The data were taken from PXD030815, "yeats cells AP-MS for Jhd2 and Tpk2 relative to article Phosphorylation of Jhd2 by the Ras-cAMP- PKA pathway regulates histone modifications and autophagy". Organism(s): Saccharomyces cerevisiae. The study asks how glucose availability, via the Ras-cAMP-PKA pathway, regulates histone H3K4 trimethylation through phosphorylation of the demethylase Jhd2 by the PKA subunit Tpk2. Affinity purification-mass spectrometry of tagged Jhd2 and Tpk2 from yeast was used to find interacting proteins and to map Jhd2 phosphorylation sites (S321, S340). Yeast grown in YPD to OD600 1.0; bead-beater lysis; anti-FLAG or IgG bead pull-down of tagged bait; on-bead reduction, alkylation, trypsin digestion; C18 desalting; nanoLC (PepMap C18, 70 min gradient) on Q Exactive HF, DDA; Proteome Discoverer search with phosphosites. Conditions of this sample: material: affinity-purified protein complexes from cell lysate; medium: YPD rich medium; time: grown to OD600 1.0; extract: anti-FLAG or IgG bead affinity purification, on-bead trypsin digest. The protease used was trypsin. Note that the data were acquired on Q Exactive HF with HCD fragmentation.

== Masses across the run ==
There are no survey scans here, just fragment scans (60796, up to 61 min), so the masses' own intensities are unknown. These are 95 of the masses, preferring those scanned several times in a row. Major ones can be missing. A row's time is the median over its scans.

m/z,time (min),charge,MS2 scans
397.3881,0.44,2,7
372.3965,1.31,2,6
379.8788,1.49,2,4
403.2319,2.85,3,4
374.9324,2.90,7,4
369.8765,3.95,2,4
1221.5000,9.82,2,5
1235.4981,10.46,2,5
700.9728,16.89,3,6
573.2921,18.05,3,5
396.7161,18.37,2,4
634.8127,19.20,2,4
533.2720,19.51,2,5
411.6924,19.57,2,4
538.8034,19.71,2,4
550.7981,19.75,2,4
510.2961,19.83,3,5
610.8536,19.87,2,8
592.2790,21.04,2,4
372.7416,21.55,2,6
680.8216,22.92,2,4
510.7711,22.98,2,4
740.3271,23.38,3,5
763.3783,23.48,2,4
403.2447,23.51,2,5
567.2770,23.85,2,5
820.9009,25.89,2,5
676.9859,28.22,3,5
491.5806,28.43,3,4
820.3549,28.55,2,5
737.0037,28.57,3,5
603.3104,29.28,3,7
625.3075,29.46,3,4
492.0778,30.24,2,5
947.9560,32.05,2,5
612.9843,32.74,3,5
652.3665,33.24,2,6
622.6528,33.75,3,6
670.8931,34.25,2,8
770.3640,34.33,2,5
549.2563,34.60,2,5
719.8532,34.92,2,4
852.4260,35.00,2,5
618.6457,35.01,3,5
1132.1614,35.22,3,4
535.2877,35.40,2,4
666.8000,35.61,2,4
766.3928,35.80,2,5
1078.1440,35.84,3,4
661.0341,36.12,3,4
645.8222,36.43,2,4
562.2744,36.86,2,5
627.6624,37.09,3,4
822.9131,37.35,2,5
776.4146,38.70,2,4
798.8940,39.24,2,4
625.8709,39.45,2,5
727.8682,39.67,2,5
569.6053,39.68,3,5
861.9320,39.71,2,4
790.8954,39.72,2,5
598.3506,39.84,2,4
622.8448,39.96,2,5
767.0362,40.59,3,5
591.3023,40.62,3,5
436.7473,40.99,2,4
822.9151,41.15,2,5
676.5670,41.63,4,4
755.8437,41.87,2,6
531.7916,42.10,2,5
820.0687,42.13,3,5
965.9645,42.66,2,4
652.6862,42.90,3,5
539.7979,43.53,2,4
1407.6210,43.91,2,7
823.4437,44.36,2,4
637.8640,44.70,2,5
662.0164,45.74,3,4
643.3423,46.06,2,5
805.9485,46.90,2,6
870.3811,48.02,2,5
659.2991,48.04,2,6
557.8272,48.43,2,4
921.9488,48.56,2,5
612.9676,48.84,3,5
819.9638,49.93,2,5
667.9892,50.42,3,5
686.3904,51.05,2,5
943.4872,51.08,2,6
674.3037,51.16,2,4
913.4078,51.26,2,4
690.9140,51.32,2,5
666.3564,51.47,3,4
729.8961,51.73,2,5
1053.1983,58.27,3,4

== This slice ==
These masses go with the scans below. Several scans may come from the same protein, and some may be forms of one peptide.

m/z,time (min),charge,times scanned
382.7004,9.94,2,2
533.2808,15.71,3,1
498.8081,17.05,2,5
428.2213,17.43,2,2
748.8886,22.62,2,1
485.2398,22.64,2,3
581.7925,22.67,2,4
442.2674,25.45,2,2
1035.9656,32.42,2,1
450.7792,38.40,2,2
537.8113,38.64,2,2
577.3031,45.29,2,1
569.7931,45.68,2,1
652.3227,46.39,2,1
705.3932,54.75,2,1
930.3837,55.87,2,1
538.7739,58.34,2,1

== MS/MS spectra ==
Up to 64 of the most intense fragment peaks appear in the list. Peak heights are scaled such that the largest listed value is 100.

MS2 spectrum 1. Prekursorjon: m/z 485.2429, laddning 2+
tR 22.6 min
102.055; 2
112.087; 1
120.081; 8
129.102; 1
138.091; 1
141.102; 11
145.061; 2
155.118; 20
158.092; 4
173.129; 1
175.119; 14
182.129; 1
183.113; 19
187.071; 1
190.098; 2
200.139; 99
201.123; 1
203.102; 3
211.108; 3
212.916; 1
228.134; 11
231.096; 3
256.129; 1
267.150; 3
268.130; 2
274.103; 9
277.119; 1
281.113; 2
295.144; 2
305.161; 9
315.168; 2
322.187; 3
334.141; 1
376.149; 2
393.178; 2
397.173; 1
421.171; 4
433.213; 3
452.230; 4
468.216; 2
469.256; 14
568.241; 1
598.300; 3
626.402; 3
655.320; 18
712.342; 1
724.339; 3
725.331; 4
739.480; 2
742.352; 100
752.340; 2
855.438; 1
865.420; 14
Call: NISGEFFR (99%)
From: Large ribosomal subunit protein uL13B (RPL16B, P26785) (or a close relative)
Ions assigned: 175.12 y1, 322.19 y2, 469.26 y3, 598.30 y4, 655.32 y5, 742.35 y6, 855.44 y7, 228.13 b2, 315.17 b3, 158.09 y1-NH3, 305.16 y2-NH3, 452.23 y3-NH3, 724.34 y6-H2O, 725.33 y6-NH3, 211.11 b2-NH3, 200.14 a2, 145.06 internal-SG, 173.13 internal-IS-CO, 183.11 internal-IS-H2O, 187.07 internal-GE, 201.12 internal-IS, 267.15 internal-FF-CO, 274.10 internal-SGE, 277.12 internal-EF, 295.14 internal-FF, 334.14 internal-GEF, 421.17 internal-SGEF, 102.06 Imm-E, 112.09 Imm-R-NH3, 120.08 Imm-F

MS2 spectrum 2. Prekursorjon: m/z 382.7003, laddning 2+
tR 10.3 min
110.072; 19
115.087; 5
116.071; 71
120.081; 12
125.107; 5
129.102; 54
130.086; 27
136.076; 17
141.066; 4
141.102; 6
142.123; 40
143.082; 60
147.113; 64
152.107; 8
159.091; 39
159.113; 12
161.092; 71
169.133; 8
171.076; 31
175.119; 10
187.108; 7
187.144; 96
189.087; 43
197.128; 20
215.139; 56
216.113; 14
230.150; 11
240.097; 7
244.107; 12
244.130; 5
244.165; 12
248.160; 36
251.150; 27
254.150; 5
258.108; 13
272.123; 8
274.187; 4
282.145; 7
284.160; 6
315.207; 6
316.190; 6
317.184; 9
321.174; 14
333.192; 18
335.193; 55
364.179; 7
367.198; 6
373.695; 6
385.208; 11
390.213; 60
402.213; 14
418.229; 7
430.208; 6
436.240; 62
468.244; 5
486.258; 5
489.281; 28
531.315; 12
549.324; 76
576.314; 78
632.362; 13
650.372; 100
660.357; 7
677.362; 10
Call: STSVGWK (99%)
From: Large ribosomal subunit protein uL13B (RPL16B, P26785) (or a close relative)
Ions assigned: 147.11 y1, 333.19 y2, 390.21 y3, 489.28 y4, 576.31 y5, 677.36 y6, 189.09 b2, 129.10 y1-H2O, 130.09 y1-NH3, 171.08 b2-H2O, 258.11 b3-H2O, 161.09 a2, 373.70 p-H2O++, 244.13 internal-SVG, 430.21 internal-SVGW, 159.09 Imm-W

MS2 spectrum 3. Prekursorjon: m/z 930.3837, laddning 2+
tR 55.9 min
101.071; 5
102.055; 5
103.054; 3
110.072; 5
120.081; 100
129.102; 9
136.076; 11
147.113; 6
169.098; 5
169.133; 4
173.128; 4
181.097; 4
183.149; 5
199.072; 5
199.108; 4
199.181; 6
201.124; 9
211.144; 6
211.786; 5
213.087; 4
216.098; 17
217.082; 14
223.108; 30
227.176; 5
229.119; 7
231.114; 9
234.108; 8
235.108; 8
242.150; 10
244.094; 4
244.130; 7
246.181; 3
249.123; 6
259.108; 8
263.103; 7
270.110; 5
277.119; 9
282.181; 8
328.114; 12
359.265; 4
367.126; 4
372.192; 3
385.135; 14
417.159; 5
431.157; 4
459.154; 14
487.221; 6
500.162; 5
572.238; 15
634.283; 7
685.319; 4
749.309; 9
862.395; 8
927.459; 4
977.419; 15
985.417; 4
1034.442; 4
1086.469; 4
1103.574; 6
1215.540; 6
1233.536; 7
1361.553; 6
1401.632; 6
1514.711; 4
Call: KDQDFDLDGPDDFEFG (99%)
From: Eukaryotic translation initiation factor 3 subunit J (HCR1, Q05775)
Ions assigned: 223.11 y2, 244.13 b2, 372.19 b3, 634.28 b5, 749.31 b6, 862.40 b7, 977.42 b8, 1034.44 b9, 1361.55 b12, 270.11 internal-DGP, 328.11 internal-PDD, 385.14 internal-DGPD, 101.07 Imm-Q, 102.06 Imm-E, 120.08 Imm-F

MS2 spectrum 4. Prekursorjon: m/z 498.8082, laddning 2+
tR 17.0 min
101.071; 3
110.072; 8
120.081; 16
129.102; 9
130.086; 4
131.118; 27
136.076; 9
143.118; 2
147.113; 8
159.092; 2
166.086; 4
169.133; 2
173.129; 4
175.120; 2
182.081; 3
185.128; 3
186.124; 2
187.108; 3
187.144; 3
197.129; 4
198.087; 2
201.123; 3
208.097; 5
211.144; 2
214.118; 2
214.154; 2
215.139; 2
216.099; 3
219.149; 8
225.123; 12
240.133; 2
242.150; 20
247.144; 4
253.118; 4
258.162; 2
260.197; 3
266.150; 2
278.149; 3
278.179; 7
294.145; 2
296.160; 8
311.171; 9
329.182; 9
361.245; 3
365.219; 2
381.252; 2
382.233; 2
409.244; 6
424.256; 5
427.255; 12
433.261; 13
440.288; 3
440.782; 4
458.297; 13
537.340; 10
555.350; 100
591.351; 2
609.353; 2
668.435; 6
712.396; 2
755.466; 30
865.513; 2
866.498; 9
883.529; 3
Call: IQSLPPTLK (99%)
From: Large ribosomal subunit protein eL38 (RPL38, P49167)
Ions assigned: 147.11 y1, 260.20 y2, 361.25 y3, 458.30 y4, 555.35 y5, 278.18 y5++, 668.44 y6, 755.47 y7, 883.53 y8, 242.15 b2, 329.18 b3, 129.10 y1-H2O, 130.09 y1-NH3, 440.29 y4-H2O, 537.34 y5-H2O, 865.51 y8-H2O, 866.50 y8-NH3, 433.26 y8-H2O++, 225.12 b2-NH3, 311.17 b3-H2O, 424.26 b4-H2O, 214.15 a2, 173.13 internal-SL-CO, 187.14 internal-TL-CO, 197.13 internal-TL-H2O, 198.09 internal-QS-H2O, 201.12 internal-SL, 211.14 internal-LP, 215.14 internal-TL, 216.10 internal-QS, 278.15 internal-PPT-H2O, 296.16 internal-PPT, 409.24 internal-LPPT, 101.07 Imm-Q

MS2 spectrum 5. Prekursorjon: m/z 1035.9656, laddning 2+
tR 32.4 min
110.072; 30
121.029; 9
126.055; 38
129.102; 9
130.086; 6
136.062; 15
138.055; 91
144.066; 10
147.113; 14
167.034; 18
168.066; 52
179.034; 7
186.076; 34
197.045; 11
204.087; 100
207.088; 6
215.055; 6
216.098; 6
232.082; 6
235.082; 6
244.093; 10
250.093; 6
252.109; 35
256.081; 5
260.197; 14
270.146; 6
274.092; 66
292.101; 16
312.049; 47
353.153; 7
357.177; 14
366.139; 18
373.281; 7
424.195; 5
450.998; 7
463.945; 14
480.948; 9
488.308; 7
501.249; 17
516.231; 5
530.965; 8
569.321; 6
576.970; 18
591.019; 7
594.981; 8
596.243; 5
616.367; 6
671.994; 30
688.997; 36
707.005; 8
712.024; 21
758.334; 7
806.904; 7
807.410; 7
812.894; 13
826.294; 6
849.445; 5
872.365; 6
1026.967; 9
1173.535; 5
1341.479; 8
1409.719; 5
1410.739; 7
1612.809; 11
Call: HNTAGDDDQEEEIQDILK with an M+1 precursor (99%)
From: t-SNARE affecting a late Golgi compartment protein 1 (TLG1, Q03322)
Ions assigned: 147.11 y1, 260.20 y2, 373.28 y3, 488.31 y4, 616.37 y5, 252.11 b2, 353.15 b3, 424.20 b4, 596.24 b6, 826.29 b8, 1341.48 b12, 129.10 y1-H2O, 130.09 y1-NH3, 235.08 b2-NH3, 110.07 Imm-H

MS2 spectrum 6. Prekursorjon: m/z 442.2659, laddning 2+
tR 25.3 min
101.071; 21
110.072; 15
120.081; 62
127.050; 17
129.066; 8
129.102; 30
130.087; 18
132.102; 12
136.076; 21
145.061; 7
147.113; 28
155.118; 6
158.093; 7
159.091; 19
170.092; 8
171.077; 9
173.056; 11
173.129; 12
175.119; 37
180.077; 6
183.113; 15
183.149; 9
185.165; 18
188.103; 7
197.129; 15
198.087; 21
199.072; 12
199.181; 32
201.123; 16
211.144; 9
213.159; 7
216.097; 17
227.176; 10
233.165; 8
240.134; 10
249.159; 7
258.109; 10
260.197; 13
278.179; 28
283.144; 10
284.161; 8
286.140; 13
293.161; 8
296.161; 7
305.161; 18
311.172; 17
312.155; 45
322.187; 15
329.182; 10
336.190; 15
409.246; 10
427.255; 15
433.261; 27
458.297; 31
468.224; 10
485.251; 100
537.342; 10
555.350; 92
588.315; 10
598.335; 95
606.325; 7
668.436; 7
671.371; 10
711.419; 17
Compared with scan 4, this peptide measures about 113.08 Da lighter. The peaks in common include that scan's y1, y2, y4, y5, y5++ and y6. Moved by the same mass: that scan's b3 to 216.10 (b2 here).
Call: QSLPPTLK (99%)
From: Large ribosomal subunit protein eL38 (RPL38, P49167)
Ions assigned: 147.11 y1, 260.20 y2, 458.30 y4, 555.35 y5, 278.18 y5++, 668.44 y6, 216.10 b2, 329.18 b3, 129.10 y1-H2O, 130.09 y1-NH3, 537.34 y5-H2O, 198.09 b2-H2O, 199.07 b2-NH3, 311.17 b3-H2O, 312.16 b3-NH3, 606.33 b6-H2O, 101.07 a1, 188.10 a2, 433.26 p-H2O++, 296.16 internal-PPT, 409.25 internal-LPPT

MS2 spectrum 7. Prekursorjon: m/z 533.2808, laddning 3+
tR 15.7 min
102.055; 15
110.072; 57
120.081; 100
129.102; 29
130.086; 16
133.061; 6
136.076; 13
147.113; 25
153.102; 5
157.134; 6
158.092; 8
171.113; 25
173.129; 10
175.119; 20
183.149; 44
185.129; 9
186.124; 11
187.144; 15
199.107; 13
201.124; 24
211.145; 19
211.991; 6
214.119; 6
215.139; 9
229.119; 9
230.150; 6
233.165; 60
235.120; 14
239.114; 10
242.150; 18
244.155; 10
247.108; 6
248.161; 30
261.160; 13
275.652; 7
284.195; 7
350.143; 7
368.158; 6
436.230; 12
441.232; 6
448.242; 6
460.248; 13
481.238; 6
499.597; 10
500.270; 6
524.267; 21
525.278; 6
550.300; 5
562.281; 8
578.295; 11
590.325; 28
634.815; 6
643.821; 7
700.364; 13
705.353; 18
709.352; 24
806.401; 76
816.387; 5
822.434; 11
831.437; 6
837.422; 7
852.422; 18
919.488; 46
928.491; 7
Call: TPIETHPLFNAETK (99%)
From: Eukaryotic translation initiation factor 3 subunit J (HCR1, Q05775)
Ions assigned: 147.11 y1, 248.16 y2, 448.24 y4, 562.28 y5, 709.35 y6, 822.43 y7, 919.49 y8, 460.25 y8++, 643.82 y11++, 700.36 y12++, 499.60 y13+++, 199.11 b2, 441.23 b4, 129.10 y1-H2O, 130.09 y1-NH3, 230.15 y2-H2O, 634.82 y11-H2O++, 524.27 b5-H2O, 171.11 a2, 284.20 a3, 183.15 internal-PI-CO, 211.15 internal-PI, 233.17 internal-LF-CO, 235.12 internal-HP, 239.11 internal-TH, 261.16 internal-LF, 350.14 internal-ETH-H2O, 368.16 internal-ETH, 481.24 internal-IETH, 578.30 internal-PIETH, 102.06 Imm-E, 110.07 Imm-H, 120.08 Imm-F

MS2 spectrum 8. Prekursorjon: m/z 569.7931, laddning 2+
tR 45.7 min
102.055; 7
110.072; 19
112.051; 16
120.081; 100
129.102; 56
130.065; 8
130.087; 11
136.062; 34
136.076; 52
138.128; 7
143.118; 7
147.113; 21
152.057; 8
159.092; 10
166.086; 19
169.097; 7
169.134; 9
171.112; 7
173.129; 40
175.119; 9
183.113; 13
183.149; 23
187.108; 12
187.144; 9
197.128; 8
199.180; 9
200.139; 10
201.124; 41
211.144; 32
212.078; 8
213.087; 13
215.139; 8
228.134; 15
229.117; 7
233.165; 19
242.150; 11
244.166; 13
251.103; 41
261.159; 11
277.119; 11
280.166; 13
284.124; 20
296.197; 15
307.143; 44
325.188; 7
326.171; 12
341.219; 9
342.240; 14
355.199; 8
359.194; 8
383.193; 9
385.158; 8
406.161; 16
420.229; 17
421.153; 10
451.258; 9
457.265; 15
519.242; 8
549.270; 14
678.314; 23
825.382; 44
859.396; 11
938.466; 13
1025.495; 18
Call: LSIFEEIC[+57.0215]K (99%)
From: Phosphoribosylformylglycinamidine synthase (ADE6, P38972)
Ions assigned: 147.11 y1, 307.14 y2, 420.23 y3, 549.27 y4, 678.31 y5, 825.38 y6, 938.47 y7, 1025.50 y8, 201.12 b2, 129.10 y1-H2O, 130.09 y1-NH3, 183.11 b2-H2O, 296.20 b3-H2O, 173.13 a2, 406.16 internal-FEE, 519.24 internal-IFEE, 102.06 Imm-E, 120.08 Imm-F

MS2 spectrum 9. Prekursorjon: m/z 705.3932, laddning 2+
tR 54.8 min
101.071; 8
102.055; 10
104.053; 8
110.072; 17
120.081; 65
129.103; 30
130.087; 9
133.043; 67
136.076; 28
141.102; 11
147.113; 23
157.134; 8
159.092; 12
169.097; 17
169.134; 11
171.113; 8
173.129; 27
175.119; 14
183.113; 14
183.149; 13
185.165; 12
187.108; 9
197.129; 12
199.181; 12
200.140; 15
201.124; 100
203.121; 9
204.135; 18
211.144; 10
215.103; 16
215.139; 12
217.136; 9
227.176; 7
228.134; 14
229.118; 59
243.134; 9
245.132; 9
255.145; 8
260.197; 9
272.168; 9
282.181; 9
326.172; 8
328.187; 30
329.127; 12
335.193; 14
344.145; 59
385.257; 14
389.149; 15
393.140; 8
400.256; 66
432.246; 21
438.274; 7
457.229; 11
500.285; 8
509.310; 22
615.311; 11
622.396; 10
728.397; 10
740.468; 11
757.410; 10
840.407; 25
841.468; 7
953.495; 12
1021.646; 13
Call: DLC[+57.0215]PALGVAIPVGK (80%)
From: Phosphoribosylformylglycinamidine synthase (ADE6, P38972), if the peptide is right
Ions assigned: 147.11 y1, 204.14 y2, 400.26 y4, 740.47 y8, 1021.65 y11, 229.12 b2, 389.15 b3, 129.10 y1-H2O, 130.09 y1-NH3, 187.11 y2-NH3, 201.12 a2, 228.13 internal-GVA, 282.18 internal-PAL, 329.13 internal-C[+57.0215]PA, 438.27 internal-PALGV, 509.31 internal-PALGVA, 133.04 Imm-C(cam)

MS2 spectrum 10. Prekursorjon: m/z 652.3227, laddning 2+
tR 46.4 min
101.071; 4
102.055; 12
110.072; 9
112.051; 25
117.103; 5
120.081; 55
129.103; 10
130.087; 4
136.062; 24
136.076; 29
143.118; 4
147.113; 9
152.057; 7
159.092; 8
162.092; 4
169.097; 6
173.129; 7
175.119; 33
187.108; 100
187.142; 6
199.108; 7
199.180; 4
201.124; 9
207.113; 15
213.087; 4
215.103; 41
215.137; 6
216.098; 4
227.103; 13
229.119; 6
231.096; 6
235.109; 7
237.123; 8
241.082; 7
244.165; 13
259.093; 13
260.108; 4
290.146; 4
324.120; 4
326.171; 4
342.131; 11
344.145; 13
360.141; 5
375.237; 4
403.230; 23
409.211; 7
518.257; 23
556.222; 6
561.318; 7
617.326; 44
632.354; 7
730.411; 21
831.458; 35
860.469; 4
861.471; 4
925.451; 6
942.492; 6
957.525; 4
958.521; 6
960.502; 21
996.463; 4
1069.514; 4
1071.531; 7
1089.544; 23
Call: DVEETIVDLDR (99%)
From: t-SNARE affecting a late Golgi compartment protein 1 (TLG1, Q03322)
Ions assigned: 175.12 y1, 290.15 y2, 403.23 y3, 518.26 y4, 617.33 y5, 730.41 y6, 831.46 y7, 960.50 y8, 1089.54 y9, 215.10 b2, 344.15 b3, 942.49 y8-H2O, 1071.53 y9-H2O, 556.22 b5-H2O, 187.11 a2, 201.12 internal-VE-CO, 213.09 internal-ET-H2O, 215.14 internal-TI, 229.12 internal-VE, 231.10 internal-ET, 241.08 internal-EE-H2O, 259.09 internal-EE, 342.13 internal-EET-H2O, 360.14 internal-EET, 102.06 Imm-E

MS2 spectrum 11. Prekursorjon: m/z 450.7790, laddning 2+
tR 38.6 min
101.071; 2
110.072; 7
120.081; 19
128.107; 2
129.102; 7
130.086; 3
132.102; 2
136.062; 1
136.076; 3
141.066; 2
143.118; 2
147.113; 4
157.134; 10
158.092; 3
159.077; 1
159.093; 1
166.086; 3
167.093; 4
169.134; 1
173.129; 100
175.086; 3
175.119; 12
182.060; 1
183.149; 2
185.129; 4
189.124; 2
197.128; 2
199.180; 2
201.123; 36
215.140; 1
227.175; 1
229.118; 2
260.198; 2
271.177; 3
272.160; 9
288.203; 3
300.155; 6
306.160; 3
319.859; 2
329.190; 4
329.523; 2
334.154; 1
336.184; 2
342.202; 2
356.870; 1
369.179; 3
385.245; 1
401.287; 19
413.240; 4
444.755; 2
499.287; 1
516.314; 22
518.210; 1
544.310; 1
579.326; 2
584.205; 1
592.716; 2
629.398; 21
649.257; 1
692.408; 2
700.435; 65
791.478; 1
Call: SLAIDLIR (99%)
From: Eukaryotic translation initiation factor 3 subunit J (HCR1, Q05775)
Ions assigned: 175.12 y1, 288.20 y2, 401.29 y3, 516.31 y4, 629.40 y5, 700.44 y6, 201.12 b2, 272.16 b3, 385.25 b4, 158.09 y1-NH3, 271.18 y2-NH3, 499.29 y4-NH3, 173.13 a2, 157.13 internal-LA-CO, 185.13 internal-LA, 199.18 internal-LI-CO, 227.18 internal-LI, 229.12 internal-ID, 300.16 internal-AID, 342.20 internal-IDL, 413.24 internal-LAID

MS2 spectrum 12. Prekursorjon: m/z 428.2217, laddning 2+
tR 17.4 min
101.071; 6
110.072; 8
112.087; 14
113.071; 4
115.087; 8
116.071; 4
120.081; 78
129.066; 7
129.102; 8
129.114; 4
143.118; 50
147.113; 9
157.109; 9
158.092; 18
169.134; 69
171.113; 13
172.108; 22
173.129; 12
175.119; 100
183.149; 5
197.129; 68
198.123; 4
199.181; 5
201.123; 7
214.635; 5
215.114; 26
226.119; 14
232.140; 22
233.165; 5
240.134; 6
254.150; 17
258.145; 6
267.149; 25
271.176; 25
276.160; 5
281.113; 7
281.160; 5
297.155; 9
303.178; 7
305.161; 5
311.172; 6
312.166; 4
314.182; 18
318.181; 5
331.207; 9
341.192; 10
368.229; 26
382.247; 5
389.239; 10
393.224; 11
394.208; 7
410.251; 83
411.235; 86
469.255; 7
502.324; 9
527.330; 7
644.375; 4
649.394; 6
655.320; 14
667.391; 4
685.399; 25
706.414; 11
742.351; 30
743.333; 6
Compared with scan 1, this peptide measures about 114.04 Da lighter. Shared peaks include scan 1's y1, y3, y5 and y6. Moved by the same mass: that scan's b3 to 201.12 (b2 here).
Call: ISGEFFR (95%)
From: Large ribosomal subunit protein uL13B (RPL16B, P26785) (or a close relative)
Ions assigned: 175.12 y1, 469.26 y3, 655.32 y5, 742.35 y6, 201.12 b2, 258.15 b3, 157.11 y1-H2O, 158.09 y1-NH3, 305.16 y2-NH3, 240.13 b3-H2O, 173.13 a2, 112.09 Imm-R-NH3, 120.08 Imm-F, 129.11 Imm-R

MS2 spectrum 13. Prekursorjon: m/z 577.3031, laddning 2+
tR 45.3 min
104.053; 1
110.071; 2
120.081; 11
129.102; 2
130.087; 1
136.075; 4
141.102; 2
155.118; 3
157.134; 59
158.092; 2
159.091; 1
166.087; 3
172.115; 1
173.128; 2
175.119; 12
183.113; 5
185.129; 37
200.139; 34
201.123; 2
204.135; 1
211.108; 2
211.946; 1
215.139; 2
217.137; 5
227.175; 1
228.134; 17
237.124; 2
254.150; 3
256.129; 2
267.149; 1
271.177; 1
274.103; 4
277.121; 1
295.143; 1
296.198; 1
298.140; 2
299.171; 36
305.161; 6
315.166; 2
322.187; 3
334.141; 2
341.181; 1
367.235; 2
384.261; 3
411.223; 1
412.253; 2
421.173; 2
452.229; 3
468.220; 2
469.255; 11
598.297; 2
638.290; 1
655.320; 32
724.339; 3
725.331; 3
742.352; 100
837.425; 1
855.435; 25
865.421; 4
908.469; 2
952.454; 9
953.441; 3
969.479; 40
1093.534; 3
Relative to scan 1, this peptide measures about 184.12 Da heavier. Recurring here: that scan's y1, y2, y3, y4, y5, y6 and y7. Shifted by that mass: that scan's b2 to 412.25 (b4 here).
Call: ALNISGEFFR (99%)
From: Large ribosomal subunit protein uL13B (RPL16B, P26785)
Ions assigned: 175.12 y1, 322.19 y2, 469.26 y3, 598.30 y4, 655.32 y5, 742.35 y6, 855.44 y7, 969.48 y8, 185.13 b2, 299.17 b3, 412.25 b4, 158.09 y1-NH3, 305.16 y2-NH3, 452.23 y3-NH3, 638.29 y5-NH3, 724.34 y6-H2O, 725.33 y6-NH3, 837.43 y7-H2O, 952.45 y8-NH3, 157.13 a2, 271.18 a3, 384.26 a4, 173.13 internal-IS-CO, 183.11 internal-IS-H2O, 200.14 internal-LN-CO, 201.12 internal-IS, 228.13 internal-LN, 267.15 internal-FF-CO, 274.10 internal-SGE, 295.14 internal-FF, 315.17 internal-NIS, 334.14 internal-GEF, 421.17 internal-SGEF, 120.08 Imm-F

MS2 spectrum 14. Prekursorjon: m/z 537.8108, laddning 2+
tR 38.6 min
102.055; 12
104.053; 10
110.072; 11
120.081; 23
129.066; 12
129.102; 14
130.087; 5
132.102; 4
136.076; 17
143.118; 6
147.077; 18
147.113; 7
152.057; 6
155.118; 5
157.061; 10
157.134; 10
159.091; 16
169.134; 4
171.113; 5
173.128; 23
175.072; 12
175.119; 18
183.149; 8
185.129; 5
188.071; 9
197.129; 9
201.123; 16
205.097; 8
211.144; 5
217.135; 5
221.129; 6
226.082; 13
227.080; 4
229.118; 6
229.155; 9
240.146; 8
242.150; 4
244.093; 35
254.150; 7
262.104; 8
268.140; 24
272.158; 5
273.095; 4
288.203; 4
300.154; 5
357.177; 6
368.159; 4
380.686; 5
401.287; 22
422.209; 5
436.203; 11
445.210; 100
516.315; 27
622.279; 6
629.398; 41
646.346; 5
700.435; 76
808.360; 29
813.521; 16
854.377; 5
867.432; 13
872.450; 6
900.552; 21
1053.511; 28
Against scan 11, this peptide measures about 174.06 Da heavier. The peaks in common include that scan's y1, y2, y3, y4, y5 and y6.
Call: SSSLAIDLIR (99%)
From: Eukaryotic translation initiation factor 3 subunit J (HCR1, Q05775)
Ions assigned: 175.12 y1, 288.20 y2, 401.29 y3, 516.32 y4, 629.40 y5, 700.44 y6, 813.52 y7, 900.55 y8, 175.07 b2, 262.10 b3, 157.06 b2-H2O, 244.09 b3-H2O, 357.18 b4-H2O, 147.08 a2, 300.15 internal-AID

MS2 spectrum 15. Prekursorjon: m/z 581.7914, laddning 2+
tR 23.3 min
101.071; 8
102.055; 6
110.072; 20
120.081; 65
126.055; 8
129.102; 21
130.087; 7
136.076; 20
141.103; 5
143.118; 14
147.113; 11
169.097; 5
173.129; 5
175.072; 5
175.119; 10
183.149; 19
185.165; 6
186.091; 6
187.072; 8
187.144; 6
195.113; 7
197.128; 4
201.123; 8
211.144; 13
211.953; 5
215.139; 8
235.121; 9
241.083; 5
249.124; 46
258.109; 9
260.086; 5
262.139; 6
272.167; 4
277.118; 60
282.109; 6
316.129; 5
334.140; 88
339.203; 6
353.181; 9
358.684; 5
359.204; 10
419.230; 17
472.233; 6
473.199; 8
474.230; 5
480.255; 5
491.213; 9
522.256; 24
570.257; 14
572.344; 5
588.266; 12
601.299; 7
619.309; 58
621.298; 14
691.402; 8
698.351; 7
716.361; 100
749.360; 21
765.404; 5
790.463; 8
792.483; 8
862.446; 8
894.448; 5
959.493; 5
Call: FEGIPPPYDK (99%)
From: Large ribosomal subunit protein uL13B (RPL16B, P26785) (or a close relative)
Ions assigned: 147.11 y1, 262.14 y2, 522.26 y4, 619.31 y5, 716.36 y6, 358.68 y6++, 277.12 b2, 334.14 b3, 129.10 y1-H2O, 130.09 y1-NH3, 601.30 y5-H2O, 698.35 y6-H2O, 316.13 b3-H2O, 249.12 a2, 183.15 internal-IP-CO, 187.07 internal-EG, 195.11 internal-PP, 211.14 internal-IP, 570.26 internal-PPPYD, 102.06 Imm-E, 120.08 Imm-F, 136.08 Imm-Y

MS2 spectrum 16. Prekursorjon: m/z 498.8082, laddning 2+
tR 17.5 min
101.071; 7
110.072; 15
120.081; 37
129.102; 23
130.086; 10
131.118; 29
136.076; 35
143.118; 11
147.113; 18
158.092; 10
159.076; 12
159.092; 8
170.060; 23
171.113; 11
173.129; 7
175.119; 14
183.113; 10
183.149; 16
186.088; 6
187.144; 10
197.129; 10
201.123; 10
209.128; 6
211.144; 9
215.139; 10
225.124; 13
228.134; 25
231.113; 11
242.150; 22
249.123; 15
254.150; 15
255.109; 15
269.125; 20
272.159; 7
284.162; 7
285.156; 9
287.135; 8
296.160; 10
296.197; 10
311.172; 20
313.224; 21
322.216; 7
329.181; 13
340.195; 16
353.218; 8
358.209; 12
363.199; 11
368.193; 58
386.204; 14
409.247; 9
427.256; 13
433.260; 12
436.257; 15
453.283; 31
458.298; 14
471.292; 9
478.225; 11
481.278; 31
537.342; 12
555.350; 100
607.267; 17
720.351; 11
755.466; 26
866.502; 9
The same precursor as scan 4 and at about the same time. Recurring here: that scan's b2, b3, y1, y4, y5 and y7.
Call: IQSLPPTLK (99%)
From: Large ribosomal subunit protein eL38 (RPL38, P49167)
Ions assigned: 147.11 y1, 458.30 y4, 555.35 y5, 755.47 y7, 242.15 b2, 329.18 b3, 129.10 y1-H2O, 130.09 y1-NH3, 537.34 y5-H2O, 866.50 y8-NH3, 433.26 y8-H2O++, 225.12 b2-NH3, 311.17 b3-H2O, 296.16 internal-PPT, 409.25 internal-LPPT, 101.07 Imm-Q

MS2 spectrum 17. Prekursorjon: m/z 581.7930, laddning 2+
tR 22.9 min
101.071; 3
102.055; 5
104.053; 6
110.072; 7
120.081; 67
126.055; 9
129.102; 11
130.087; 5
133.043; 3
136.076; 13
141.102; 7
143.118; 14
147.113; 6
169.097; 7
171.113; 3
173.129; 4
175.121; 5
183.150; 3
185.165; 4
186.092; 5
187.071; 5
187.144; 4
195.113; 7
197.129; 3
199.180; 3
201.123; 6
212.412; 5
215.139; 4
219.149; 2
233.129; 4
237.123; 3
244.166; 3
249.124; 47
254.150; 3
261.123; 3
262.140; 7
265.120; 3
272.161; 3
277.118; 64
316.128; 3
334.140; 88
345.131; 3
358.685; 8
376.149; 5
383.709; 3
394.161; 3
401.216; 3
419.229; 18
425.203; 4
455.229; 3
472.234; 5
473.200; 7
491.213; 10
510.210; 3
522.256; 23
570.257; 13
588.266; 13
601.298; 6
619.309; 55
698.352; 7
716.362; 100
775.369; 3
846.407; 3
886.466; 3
Same precursor as scan 15 and at about the same time. The peaks in common include that scan's b2, b3, y1, y2, y4, y5, y6 and y6++.
Call: FEGIPPPYDK (99%)
From: Large ribosomal subunit protein uL13B (RPL16B, P26785) (or a close relative)
Ions assigned: 147.11 y1, 262.14 y2, 425.20 y3, 522.26 y4, 619.31 y5, 716.36 y6, 358.69 y6++, 886.47 y8, 277.12 b2, 334.14 b3, 129.10 y1-H2O, 130.09 y1-NH3, 601.30 y5-H2O, 698.35 y6-H2O, 316.13 b3-H2O, 249.12 a2, 143.12 internal-GI-CO, 171.11 internal-GI, 187.07 internal-EG, 195.11 internal-PP, 233.13 internal-PY-CO, 261.12 internal-PY, 376.15 internal-PYD, 455.23 internal-PPPY, 473.20 internal-PPYD, 570.26 internal-PPPYD, 102.06 Imm-E, 120.08 Imm-F, 136.08 Imm-Y

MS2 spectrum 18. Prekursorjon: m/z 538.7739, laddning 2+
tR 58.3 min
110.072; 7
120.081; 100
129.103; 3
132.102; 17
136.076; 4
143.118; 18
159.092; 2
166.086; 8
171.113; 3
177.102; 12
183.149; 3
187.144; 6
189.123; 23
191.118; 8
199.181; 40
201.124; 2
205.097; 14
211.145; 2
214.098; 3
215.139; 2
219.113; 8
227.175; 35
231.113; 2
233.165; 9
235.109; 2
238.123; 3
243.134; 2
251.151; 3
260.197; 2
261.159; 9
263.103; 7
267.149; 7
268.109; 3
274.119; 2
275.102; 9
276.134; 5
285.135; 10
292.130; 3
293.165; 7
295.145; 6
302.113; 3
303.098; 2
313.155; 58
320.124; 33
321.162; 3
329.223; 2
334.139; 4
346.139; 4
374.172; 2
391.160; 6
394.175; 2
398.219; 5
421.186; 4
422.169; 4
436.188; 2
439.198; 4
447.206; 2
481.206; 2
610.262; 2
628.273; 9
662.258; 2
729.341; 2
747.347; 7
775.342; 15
Call: FHLDDFIGL (99%)
From: Phosphoribosylformylglycinamidine synthase (ADE6, P38972)
Ions assigned: 132.10 y1, 189.12 y2, 285.14 b2, 398.22 b3, 628.27 b5, 775.34 b6, 171.11 y2-H2O, 610.26 b5-H2O, 747.35 a6, 481.21 internal-HLDD, 110.07 Imm-H, 120.08 Imm-F

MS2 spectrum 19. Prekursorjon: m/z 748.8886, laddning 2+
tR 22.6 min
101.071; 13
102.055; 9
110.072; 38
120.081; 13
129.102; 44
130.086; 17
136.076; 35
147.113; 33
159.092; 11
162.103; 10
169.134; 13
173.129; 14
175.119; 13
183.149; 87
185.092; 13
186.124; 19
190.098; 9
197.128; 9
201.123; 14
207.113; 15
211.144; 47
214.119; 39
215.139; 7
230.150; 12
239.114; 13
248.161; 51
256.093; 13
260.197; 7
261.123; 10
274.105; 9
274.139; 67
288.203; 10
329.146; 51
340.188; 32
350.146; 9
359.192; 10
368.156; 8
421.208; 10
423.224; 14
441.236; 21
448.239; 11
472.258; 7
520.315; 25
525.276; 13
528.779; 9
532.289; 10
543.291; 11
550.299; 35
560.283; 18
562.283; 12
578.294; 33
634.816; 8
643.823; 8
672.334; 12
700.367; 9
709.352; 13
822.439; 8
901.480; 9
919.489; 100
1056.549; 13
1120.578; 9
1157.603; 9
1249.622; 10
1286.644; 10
Compared with scan 7, this peptide measures about 101.06 Da lighter. Shared peaks include scan 7's y2, y4, y5, y6, y7, y8, y11++ and y12++.
Call: PIETHPLFNAETK (99%)
From: Eukaryotic translation initiation factor 3 subunit J (HCR1, Q05775)
Ions assigned: 147.11 y1, 248.16 y2, 448.24 y4, 562.28 y5, 709.35 y6, 822.44 y7, 919.49 y8, 1056.55 y9, 528.78 y9++, 1157.60 y10, 1286.64 y11, 643.82 y11++, 700.37 y12++, 211.14 b2, 340.19 b3, 441.24 b4, 578.29 b5, 525.28 b9++, 1120.58 b10, 1249.62 b11, 129.10 y1-H2O, 130.09 y1-NH3, 230.15 y2-H2O, 359.19 y3-H2O, 901.48 y8-H2O, 634.82 y11-H2O++, 423.22 b4-H2O, 560.28 b5-H2O, 183.15 a2, 550.30 a5, 239.11 internal-TH, 350.15 internal-ETH-H2O, 368.16 internal-ETH, 472.26 internal-PLFN, 543.29 internal-PLFNA, 672.33 internal-PLFNAE, 102.06 Imm-E, 110.07 Imm-H, 120.08 Imm-F

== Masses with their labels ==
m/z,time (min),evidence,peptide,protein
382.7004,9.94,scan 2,STSVGWK,RPL16B (or a close relative)
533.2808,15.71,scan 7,TPIETHPLFNAETK,HCR1
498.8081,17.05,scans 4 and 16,IQSLPPTLK,RPL38
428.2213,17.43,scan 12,ISGEFFR,RPL16B (or a close relative)
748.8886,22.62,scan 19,PIETHPLFNAETK,HCR1
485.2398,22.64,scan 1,NISGEFFR,RPL16B (or a close relative)
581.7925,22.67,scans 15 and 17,FEGIPPPYDK,RPL16B (or a close relative)
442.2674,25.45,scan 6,QSLPPTLK,RPL38
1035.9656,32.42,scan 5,HNTAGDDDQEEEIQDILK with an M+1 precursor,TLG1
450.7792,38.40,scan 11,SLAIDLIR,HCR1
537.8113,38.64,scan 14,SSSLAIDLIR,HCR1
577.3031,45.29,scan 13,ALNISGEFFR,RPL16B
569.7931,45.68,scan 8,LSIFEEIC[+57.0215]K,ADE6
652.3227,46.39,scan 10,DVEETIVDLDR,TLG1
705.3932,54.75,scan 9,DLC[+57.0215]PALGVAIPVGK (uncertain),"ADE6, if the peptide is right"
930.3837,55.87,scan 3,KDQDFDLDGPDDFEFG,HCR1
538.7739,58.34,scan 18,FHLDDFIGL,ADE6

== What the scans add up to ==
- Scans 1, 2, 12, 13, 15 and 17: 5 peptides of Large ribosomal subunit protein uL13B (RPL16B, P26785). These scans cover residues 39-48, 104-113 and 141-147 of its 198 residues. 4 of the peptides could also come from a close relative.
- Scans 3, 7, 11, 14 and 19: 5 peptides of Eukaryotic translation initiation factor 3 subunit J (HCR1, Q05775). These scans cover residues 134-147, 173-182 and 245-260 of its 265 residues.
- Scans 4, 6 and 16: 2 peptides of Large ribosomal subunit protein eL38 (RPL38, P49167). These scans cover residues 66-74 of its 78 residues.
- Scans 5 and 10: 2 peptides of t-SNARE affecting a late Golgi compartment protein 1 (TLG1, Q03322). These scans cover residues 29-57 of its 224 residues.
- Scans 8 and 18: 2 peptides of Phosphoribosylformylglycinamidine synthase (ADE6, P38972). These scans cover residues 600-608 and 1131-1139 of its 1358 residues. Scan 9 may belong here too.